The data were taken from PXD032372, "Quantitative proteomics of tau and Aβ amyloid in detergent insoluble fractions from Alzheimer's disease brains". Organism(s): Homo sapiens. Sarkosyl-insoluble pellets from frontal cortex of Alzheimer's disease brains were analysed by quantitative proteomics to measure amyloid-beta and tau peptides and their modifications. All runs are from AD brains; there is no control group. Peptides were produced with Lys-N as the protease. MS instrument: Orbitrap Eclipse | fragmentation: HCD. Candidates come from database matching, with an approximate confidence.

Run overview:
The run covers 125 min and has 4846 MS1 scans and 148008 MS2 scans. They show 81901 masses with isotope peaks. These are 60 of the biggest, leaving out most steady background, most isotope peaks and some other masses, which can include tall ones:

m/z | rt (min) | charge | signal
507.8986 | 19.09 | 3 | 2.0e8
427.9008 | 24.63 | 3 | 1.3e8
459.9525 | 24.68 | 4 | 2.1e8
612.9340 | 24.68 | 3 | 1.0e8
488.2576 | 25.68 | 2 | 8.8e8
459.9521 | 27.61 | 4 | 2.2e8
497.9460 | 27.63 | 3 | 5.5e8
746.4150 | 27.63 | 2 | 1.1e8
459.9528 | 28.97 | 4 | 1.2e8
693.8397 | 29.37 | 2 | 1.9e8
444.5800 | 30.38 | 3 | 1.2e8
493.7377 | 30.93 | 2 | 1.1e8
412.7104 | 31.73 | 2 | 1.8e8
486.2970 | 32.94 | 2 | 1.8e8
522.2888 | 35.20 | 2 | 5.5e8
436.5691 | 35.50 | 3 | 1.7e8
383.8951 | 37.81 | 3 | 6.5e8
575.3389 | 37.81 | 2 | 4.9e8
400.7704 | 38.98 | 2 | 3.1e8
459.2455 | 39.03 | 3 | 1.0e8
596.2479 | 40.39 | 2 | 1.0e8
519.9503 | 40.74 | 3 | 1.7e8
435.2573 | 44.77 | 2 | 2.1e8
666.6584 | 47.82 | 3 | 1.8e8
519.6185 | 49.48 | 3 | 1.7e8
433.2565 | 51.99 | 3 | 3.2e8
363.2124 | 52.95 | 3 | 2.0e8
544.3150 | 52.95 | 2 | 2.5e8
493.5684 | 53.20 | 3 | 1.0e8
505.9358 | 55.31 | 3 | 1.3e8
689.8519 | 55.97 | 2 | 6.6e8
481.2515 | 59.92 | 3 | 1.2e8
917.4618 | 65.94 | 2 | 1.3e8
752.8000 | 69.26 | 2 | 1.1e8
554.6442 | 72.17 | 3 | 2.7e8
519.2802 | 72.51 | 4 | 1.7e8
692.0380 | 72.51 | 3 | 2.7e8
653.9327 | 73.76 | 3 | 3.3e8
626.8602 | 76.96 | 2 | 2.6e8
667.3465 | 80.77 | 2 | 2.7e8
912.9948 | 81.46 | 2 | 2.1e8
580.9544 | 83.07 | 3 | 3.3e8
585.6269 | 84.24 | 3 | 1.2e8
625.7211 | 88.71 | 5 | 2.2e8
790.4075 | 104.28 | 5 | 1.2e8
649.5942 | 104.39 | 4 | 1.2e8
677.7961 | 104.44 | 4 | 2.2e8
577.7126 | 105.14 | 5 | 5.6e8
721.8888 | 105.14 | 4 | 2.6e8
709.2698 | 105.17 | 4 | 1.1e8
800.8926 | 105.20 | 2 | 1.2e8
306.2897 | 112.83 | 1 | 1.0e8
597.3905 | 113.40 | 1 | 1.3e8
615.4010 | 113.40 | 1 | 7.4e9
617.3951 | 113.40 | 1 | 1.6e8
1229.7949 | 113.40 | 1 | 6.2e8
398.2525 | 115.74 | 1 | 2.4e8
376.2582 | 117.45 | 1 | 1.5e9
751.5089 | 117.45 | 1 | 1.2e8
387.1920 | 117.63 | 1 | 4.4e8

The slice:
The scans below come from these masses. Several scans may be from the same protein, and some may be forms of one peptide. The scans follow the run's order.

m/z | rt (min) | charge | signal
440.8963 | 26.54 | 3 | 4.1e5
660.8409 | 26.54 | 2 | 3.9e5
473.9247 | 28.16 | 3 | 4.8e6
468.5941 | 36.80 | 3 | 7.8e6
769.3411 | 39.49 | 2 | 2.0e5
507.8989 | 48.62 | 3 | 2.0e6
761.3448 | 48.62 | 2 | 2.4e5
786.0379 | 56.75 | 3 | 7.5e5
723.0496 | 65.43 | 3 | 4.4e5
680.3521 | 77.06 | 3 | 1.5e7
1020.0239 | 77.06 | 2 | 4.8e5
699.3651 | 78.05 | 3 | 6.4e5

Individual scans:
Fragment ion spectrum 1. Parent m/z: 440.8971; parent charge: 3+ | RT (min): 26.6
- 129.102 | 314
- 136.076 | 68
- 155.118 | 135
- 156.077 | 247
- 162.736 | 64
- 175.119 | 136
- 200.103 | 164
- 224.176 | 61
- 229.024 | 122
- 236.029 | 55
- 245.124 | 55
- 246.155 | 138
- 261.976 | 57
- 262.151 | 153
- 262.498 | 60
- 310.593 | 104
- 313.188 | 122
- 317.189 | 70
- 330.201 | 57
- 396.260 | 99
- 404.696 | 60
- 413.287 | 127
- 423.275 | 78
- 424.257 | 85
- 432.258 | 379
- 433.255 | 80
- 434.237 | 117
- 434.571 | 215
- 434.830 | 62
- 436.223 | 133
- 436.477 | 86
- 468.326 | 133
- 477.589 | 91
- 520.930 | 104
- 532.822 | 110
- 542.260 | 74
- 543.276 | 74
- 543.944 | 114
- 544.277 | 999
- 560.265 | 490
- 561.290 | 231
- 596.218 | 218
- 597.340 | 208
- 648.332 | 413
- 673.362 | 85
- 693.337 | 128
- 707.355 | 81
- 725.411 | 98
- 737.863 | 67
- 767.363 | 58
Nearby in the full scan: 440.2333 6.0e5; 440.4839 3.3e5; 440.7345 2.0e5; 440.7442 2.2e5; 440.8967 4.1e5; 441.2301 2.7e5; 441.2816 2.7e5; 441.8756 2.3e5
Fragment ions:
* 175.119 = y1
* 262.151 = y2
* 432.258 = y4
* 561.290 = y5
* 648.332 = y6
* 560.265 = b5
* 673.362 = b6
* 245.124 = y2-NH3
* 544.277 = y5-NH3
* 542.260 = b5-H2O
Sequences that fit:
  KSTQDLSEGISR (firm, 99%)

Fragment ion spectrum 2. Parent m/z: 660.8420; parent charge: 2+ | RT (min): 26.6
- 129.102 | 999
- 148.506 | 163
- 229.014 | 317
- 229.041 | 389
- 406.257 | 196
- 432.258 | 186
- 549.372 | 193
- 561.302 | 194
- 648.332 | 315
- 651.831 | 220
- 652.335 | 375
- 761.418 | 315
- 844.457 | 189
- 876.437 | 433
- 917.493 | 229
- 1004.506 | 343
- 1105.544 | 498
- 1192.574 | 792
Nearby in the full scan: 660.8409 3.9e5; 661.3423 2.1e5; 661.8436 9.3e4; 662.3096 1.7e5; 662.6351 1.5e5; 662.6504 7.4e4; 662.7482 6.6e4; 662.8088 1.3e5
The same neutral mass as scan 1, at another charge and at about the same time. Recurring here: that scan's y4, y5 and y6.
Fragment ions:
* 432.258 = y4
* 561.302 = y5
* 648.332 = y6
* 761.418 = y7
* 876.437 = y8
* 1004.506 = y9
* 1105.544 = y10
* 1192.574 = y11
* 651.831 = parent-H2O²⁺
* 652.335 = parent-NH3²⁺
Sequences that fit:
  KSTQDLSEGISR (firm, 99%)

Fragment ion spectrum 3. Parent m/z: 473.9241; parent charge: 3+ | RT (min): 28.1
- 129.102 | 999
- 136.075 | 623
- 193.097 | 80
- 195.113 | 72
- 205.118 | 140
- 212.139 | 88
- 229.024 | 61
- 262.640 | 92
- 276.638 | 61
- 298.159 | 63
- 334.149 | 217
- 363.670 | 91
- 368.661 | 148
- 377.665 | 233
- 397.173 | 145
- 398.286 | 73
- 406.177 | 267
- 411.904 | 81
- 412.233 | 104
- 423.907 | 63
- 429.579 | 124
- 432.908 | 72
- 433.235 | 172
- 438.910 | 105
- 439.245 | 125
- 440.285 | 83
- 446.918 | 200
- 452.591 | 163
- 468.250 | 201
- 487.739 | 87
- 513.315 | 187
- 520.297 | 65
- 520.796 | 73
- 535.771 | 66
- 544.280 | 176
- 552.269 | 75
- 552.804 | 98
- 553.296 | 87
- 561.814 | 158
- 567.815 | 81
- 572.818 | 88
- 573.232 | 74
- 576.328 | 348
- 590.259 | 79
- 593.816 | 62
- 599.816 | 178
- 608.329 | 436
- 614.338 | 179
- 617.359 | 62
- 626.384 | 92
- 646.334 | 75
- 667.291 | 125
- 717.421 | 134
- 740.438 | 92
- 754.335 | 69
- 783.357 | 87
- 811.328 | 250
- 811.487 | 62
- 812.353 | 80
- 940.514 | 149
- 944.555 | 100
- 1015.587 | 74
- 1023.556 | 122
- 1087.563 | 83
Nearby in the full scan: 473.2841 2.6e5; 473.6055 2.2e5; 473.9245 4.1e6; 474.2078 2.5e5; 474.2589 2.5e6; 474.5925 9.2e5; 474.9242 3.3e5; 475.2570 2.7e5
Fragment ions:
* 205.118 = y2
* 717.421 = y6
* 944.555 = y8
* 1015.587 = y9
* 572.818 = y10²⁺
* 646.334 = y11²⁺
* 590.259 = b5
* 487.739 = b8²⁺
* 1087.563 = b9
* 544.280 = b9²⁺
* 608.329 = b10²⁺
* 614.338 = y11-CH4SO²⁺
* 212.139 = b2-CH4SO
* 573.232 = b5-NH3
* 1023.556 = b9-CH4SO
* 535.771 = b9-NH3²⁺
* 599.816 = b10-NH3²⁺
* 452.591 = parent-CH4SO³⁺
* 468.250 = parent-NH3³⁺
* 398.286 = internal RIK
* 513.315 = internal DRIK
Sequences that fit:
  KM(+15.99)EANIDRIKVS (firm, 99%)

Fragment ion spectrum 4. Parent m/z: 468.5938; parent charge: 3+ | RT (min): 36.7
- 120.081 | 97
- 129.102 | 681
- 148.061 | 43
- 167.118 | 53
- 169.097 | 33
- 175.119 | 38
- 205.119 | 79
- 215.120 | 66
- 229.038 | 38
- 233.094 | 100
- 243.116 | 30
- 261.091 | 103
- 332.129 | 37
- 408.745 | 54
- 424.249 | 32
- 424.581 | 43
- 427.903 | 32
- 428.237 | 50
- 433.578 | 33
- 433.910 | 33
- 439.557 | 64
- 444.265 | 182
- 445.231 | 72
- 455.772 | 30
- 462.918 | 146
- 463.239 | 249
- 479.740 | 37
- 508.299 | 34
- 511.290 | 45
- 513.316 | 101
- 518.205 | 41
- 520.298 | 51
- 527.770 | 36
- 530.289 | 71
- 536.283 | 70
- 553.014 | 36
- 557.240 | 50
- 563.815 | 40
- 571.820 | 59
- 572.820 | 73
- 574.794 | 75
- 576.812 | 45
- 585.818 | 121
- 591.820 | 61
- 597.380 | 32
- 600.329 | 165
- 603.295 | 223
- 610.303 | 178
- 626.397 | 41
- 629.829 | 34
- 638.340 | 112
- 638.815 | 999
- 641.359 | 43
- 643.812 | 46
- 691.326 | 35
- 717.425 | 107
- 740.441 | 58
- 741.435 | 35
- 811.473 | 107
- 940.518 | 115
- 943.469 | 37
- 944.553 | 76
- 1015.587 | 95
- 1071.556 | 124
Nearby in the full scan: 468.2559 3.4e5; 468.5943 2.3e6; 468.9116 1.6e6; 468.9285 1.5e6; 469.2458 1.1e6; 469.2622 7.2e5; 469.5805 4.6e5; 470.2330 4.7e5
Relative to scan 3, this peptide measures about 15.99 Da lighter. Recurring here: scan 3's y2, y6, y8, y9 and y10²⁺. Moved by the same mass, divided by the ion's charge: that scan's b8²⁺ to 479.740, b9 to 1071.556, b9²⁺ to 536.283, b10²⁺ to 600.329, y11²⁺ to 638.340.
Fragment ions:
* 205.119 = y2
* 717.425 = y6
* 944.553 = y8
* 1015.587 = y9
* 508.299 = y9²⁺
* 572.820 = y10²⁺
* 638.340 = y11²⁺
* 479.740 = b8²⁺
* 1071.556 = b9
* 536.283 = b9²⁺
* 600.329 = b10²⁺
* 563.815 = y10-H2O²⁺
* 629.829 = y11-NH3²⁺
* 243.116 = b2-NH3
* 557.240 = b5-NH3
* 527.770 = b9-NH3²⁺
* 591.820 = b10-NH3²⁺
* 641.359 = b11-NH3²⁺
* 462.918 = parent-NH3³⁺
* 332.129 = internal MEA
* 513.316 = internal DRIK
Sequences that fit:
  KMEANIDRIKVS (firm, 99%)

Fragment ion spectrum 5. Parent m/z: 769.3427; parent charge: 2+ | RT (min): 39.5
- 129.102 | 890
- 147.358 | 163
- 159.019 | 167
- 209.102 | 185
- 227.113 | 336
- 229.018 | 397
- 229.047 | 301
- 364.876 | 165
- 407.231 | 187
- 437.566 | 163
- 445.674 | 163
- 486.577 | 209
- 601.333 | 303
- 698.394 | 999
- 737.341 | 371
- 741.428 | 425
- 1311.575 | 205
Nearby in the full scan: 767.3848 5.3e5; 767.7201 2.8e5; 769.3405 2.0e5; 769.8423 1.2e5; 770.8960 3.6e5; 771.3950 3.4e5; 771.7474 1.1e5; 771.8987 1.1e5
Fragment ions:
* 227.113 = y2
* 1311.575 = b12
* 209.102 = y2-H2O
* 737.341 = parent-CH4SO²⁺
Sequences that fit:
  KAAADLM(+15.99)AYC(+57.02)EAHA (tentative, 60%)

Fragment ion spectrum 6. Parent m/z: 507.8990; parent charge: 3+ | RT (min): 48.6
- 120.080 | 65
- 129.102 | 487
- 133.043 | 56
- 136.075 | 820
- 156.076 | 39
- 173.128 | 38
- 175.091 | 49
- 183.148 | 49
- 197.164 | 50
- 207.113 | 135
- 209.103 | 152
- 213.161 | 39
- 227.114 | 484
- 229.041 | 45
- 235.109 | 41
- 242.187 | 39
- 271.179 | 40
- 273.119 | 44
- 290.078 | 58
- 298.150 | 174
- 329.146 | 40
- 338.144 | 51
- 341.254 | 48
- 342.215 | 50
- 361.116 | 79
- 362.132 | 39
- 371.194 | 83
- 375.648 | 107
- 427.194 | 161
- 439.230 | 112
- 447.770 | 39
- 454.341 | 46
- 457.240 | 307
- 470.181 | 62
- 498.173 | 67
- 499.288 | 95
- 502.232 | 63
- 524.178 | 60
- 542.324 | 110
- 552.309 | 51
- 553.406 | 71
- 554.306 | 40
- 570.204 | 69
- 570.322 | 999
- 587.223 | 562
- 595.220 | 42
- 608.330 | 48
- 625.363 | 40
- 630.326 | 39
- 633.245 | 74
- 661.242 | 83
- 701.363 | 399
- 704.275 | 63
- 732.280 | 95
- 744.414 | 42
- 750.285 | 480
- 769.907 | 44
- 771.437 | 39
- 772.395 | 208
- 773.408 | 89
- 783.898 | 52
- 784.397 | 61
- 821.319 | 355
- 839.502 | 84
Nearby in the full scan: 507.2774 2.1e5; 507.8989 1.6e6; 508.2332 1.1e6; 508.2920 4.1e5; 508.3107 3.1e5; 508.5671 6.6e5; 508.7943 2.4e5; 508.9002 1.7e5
Fragment ions:
* 227.114 = y2
* 298.150 = y3
* 427.194 = y4
* 587.223 = y5
* 750.285 = y6
* 375.648 = y6²⁺
* 821.319 = y7
* 271.179 = b3
* 342.215 = b4
* 457.240 = b5
* 570.322 = b6
* 701.363 = b7
* 772.395 = b8
* 209.103 = y2-H2O
* 732.280 = y6-H2O
* 439.230 = b5-H2O
* 552.309 = b6-H2O
* 207.113 = internal AY-CO
* 235.109 = internal AY
* 290.078 = internal C(+57.02)E
* 329.146 = internal AAAD
* 338.144 = internal EAH
* 361.116 = internal C(+57.02)EA
* 371.194 = internal AADL
* 498.173 = internal C(+57.02)EAH
* 524.178 = internal AYC(+57.02)E
* 133.043 = immonium C(cam)
* 136.075 = immonium Y
Sequences that fit:
  KAAADLMAYC(+57.02)EAHA (firm, 99%)
Further peaks fit a co-eluting peptide: KLVLVGDGGTG [z=2] - b2 242.187, b3 341.254, b4 454.341, b5 553.406, b9 839.502

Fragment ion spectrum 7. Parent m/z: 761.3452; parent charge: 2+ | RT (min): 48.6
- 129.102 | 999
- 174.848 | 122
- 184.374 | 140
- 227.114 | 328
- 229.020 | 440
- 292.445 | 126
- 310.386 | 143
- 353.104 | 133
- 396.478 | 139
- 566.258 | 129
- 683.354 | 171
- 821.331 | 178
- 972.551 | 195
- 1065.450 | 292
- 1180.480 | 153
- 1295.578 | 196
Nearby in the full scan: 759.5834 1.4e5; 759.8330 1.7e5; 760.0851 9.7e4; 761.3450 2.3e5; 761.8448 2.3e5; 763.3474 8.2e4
Fragment ions:
* 227.114 = y2
* 821.331 = y7
* 1065.450 = y9
* 1180.480 = y10
* 1295.578 = b12
* 683.354 = b7-H2O
Sequences that fit:
  KAAADLMAYC(+57.02)EAHA (good, 90%)

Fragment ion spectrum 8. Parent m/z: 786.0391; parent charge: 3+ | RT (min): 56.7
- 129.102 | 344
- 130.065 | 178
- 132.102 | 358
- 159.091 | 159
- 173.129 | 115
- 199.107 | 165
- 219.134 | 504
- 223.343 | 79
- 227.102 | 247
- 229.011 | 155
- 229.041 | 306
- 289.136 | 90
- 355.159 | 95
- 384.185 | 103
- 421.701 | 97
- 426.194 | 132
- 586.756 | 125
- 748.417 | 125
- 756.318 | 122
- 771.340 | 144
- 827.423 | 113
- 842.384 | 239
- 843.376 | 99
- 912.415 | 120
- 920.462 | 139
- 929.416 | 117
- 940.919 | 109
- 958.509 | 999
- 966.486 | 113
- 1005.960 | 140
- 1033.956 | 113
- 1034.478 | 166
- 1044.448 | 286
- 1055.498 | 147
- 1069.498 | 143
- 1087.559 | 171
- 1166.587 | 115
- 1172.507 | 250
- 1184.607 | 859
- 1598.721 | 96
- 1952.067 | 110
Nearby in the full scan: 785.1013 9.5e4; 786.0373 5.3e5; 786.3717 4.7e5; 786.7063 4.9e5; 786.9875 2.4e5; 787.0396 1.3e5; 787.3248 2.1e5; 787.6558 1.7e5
Fragment ions:
* 132.102 = y1
* 219.134 = y2
* 958.509 = y9
* 1087.559 = y10
* 1184.607 = y11
* 1034.478 = y20²⁺
* 289.136 = b2
* 771.340 = b7
* 842.384 = b8
* 421.701 = b8²⁺
* 929.416 = b9
* 1044.448 = b10
* 1172.507 = b11
* 586.756 = b11²⁺
* 940.919 = b18²⁺
* 1033.956 = b19²⁺
* 1069.498 = b20²⁺
* 1166.587 = y11-H2O
* 199.107 = internal PT
* 227.102 = internal PE
* 355.159 = internal PQE
* 159.091 = immonium W
Sequences that fit:
  KC(+57.02)PQEAGASDQPEPTRGAWASL (firm, 99%)

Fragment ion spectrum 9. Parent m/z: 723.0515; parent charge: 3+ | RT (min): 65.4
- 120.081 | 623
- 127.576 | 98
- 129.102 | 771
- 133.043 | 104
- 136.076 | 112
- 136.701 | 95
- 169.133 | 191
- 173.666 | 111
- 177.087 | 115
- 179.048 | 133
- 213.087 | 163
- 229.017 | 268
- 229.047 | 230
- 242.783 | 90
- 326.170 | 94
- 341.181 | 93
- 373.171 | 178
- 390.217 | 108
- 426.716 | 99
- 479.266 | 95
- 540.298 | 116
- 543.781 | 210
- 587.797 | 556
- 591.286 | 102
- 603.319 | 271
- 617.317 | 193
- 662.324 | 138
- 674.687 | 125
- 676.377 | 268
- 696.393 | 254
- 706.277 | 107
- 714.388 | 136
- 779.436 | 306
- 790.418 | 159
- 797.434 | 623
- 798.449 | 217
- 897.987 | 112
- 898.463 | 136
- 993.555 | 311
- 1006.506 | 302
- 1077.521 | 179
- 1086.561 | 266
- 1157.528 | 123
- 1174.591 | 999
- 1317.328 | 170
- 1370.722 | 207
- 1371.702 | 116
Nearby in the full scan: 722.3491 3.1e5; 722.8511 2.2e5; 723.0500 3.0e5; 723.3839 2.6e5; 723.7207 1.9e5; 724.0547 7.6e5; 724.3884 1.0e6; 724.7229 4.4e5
Fragment ions:
* 676.377 = y5
* 790.418 = y6
* 1006.506 = y8
* 1077.521 = y9
* 1174.591 = y10
* 587.797 = y10²⁺
* 1370.722 = y12
* 897.987 = y16²⁺
* 373.171 = b3
* 696.393 = b6
* 797.434 = b7
* 993.555 = b9
* 129.102 = y1-H2O
* 779.436 = b7-H2O
* 390.217 = b7-H2O²⁺
* 213.087 = internal DP
* 326.170 = internal DPL
* 120.081 = immonium F
Sequences that fit:
  KEDPLLTPVPASENPFREK (good, 90%)

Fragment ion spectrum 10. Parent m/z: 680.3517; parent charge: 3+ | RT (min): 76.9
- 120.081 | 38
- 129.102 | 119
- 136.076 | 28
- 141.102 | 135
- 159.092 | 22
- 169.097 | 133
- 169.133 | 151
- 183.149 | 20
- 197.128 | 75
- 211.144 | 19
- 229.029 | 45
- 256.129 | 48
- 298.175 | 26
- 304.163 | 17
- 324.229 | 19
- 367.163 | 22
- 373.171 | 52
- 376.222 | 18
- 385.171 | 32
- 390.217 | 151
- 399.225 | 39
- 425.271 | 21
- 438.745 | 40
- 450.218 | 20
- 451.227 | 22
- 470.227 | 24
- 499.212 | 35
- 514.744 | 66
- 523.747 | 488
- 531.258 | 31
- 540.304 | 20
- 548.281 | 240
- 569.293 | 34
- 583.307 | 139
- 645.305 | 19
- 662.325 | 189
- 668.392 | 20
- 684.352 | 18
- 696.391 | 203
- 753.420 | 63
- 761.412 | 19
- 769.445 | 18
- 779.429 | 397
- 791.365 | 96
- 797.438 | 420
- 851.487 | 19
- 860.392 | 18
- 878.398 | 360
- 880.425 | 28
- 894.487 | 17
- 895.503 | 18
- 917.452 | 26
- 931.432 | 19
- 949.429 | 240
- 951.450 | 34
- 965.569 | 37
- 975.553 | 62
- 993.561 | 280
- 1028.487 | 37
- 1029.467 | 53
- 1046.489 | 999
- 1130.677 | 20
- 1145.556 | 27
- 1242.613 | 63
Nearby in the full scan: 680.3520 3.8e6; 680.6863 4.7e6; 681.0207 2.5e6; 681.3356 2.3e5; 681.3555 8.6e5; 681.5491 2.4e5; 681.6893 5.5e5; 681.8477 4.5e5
Compared with scan 9, this peptide measures about 128.10 Da lighter. The peaks in common include that scan's b3, b6, b7 and b9. Shifted by that mass: scan 9's y5 to 548.281 (y4 here), y6 to 662.325 (y5 here), y8 to 878.398 (y7 here), y9 to 949.429 (y8 here), y10 to 1046.489 (y9 here).
Fragment ions:
* 304.163 = y2
* 451.227 = y3
* 548.281 = y4
* 662.325 = y5
* 791.365 = y6
* 878.398 = y7
* 949.429 = y8
* 1046.489 = y9
* 523.747 = y9²⁺
* 1145.556 = y10
* 1242.613 = y11
* 373.171 = b3
* 470.227 = b4
* 583.307 = b5
* 696.391 = b6
* 797.438 = b7
* 399.225 = b7²⁺
* 894.487 = b8
* 993.561 = b9
* 531.258 = y4-NH3
* 860.392 = y7-H2O
* 931.432 = y8-H2O
* 1028.487 = y9-H2O
* 1029.467 = y9-NH3
* 514.744 = y9-H2O²⁺
* 779.429 = b7-H2O
* 390.217 = b7-H2O²⁺
* 438.745 = b8-H2O²⁺
* 975.553 = b9-H2O
* 668.392 = a6
* 769.445 = a7
* 965.569 = a9
* 141.102 = internal PA-CO
* 169.097 = internal PA
* 169.133 = internal PV-CO
* 183.149 = internal PL-CO
* 197.128 = internal PV
* 211.144 = internal PL
* 256.129 = internal PAS
* 298.175 = internal TPV
* 324.229 = internal PLL
* 385.171 = internal PASE
* 425.271 = internal PLLT
* 499.212 = internal PASEN
* 120.081 = immonium F
Sequences that fit:
  KEDPLLTPVPASENPFRE (firm, 99%)

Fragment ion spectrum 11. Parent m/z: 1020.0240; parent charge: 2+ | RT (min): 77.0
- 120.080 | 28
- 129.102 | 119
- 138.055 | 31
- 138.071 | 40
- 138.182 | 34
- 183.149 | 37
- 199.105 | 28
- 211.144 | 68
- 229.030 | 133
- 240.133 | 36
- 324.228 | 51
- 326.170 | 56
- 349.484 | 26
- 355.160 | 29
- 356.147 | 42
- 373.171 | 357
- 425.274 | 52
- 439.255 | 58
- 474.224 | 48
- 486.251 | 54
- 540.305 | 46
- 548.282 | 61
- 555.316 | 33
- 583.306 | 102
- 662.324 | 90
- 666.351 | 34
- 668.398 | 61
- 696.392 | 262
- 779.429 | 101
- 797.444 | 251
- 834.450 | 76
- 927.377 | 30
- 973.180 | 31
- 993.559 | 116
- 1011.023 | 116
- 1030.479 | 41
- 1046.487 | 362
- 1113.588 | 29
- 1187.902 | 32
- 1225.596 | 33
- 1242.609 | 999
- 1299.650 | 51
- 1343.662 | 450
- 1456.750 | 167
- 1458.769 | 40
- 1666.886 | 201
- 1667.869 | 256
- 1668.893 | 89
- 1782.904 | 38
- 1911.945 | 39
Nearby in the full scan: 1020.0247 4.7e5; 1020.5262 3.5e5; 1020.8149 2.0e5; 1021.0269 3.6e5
Same neutral mass as scan 10, in a different charge state and at about the same time. Shared peaks include scan 10's b5, b6, b7, b9, y4, y5, y9 and y11.
Fragment ions:
* 548.282 = y4
* 662.324 = y5
* 1046.487 = y9
* 1242.609 = y11
* 1343.662 = y12
* 1456.750 = y13
* 1666.886 = y15
* 373.171 = b3
* 583.306 = b5
* 696.392 = b6
* 797.444 = b7
* 993.559 = b9
* 1225.596 = y11-NH3
* 240.133 = b2-H2O
* 355.160 = b3-H2O
* 356.147 = b3-NH3
* 779.429 = b7-H2O
* 555.316 = a5
* 668.398 = a6
* 1011.023 = parent-H2O²⁺
* 183.149 = internal PL-CO
* 211.144 = internal PL
* 324.228 = internal PLL
* 326.170 = internal DPL
* 425.274 = internal PLLT
* 439.255 = internal DPLL
* 120.080 = immonium F
Sequences that fit:
  KEDPLLTPVPASENPFRE (good, 90%)

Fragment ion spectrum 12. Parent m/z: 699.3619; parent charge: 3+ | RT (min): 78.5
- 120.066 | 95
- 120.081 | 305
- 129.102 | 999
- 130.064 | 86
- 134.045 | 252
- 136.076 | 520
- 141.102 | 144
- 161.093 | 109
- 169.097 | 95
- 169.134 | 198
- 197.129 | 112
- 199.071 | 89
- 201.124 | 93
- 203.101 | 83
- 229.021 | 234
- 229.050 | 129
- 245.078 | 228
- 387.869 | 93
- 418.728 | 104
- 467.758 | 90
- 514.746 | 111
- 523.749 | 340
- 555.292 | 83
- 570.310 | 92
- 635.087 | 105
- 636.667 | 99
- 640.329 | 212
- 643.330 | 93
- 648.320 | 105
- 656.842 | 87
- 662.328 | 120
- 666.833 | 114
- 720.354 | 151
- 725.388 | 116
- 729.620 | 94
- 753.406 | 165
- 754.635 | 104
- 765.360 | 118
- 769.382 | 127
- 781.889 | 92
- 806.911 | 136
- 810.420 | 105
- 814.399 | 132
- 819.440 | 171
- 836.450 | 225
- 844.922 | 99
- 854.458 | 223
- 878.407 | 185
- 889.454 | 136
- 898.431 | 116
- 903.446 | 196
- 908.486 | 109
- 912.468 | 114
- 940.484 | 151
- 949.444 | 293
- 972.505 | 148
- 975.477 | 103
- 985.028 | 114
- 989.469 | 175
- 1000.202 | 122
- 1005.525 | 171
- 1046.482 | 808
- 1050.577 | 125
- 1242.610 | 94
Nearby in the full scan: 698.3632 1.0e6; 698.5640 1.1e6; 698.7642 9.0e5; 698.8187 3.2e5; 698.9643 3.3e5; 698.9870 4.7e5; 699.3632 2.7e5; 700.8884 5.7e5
Fragment ions:
* 662.328 = y5
* 878.407 = y7
* 949.444 = y8
* 1046.482 = y9
* 523.749 = y9²⁺
* 1242.610 = y11
* 640.329 = b5
* 753.406 = b6
* 854.458 = b7
* 1050.577 = b9
* 514.746 = y9-H2O²⁺
* 720.354 = y13-NH3²⁺
* 975.477 = y17-H2O²⁺
* 836.450 = b7-H2O
* 418.728 = b7-H2O²⁺
* 120.081 = immonium F
Sequences that fit:
  KE(+57.02)DPLLTPVPASENPFRE (speculative, 20%)
  KED(+57.02)PLLTPVPASENPFRE (speculative, 15%)

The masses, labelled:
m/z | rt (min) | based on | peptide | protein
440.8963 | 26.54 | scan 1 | KSTQDLSEGISR | AKAP5
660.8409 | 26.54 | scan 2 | KSTQDLSEGISR | AKAP5
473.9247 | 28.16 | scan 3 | KM(+15.99)EANIDRIKVS | GNG2
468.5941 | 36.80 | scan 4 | KMEANIDRIKVS | GNG2
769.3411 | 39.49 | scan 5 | KAAADLM(+15.99)AYC(+57.02)EAHA (uncertain) | GNG2, if the peptide is right
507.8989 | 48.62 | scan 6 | KAAADLMAYC(+57.02)EAHA | GNG2
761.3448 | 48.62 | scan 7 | KAAADLMAYC(+57.02)EAHA | GNG2
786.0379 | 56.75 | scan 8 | KC(+57.02)PQEAGASDQPEPTRGAWASL | AKAP5
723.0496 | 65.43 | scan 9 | KEDPLLTPVPASENPFREK | GNG2
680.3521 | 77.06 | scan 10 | KEDPLLTPVPASENPFRE | GNG2
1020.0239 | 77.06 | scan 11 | KEDPLLTPVPASENPFRE | GNG2
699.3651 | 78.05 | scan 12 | KE(+57.02)DPLLTPVPASENPFRE (only a guess) | GNG2, if the peptide is right

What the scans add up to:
- Scans 1, 2 and 8: 2 peptides of A-kinase anchor protein 5 (AKAP5, P24588). These scans cover residues 61-82 and 177-188 of its 427 residues.
- Scans 3, 4, 6, 7, 9, 10 and 11: 4 peptides of Guanine nucleotide-binding protein G(I)/G(S)/G(O) subunit gamma-2 (GNG2, P59768). These scans cover residues 20-64 of its 71 residues. Scans 5 and 12 may belong here too.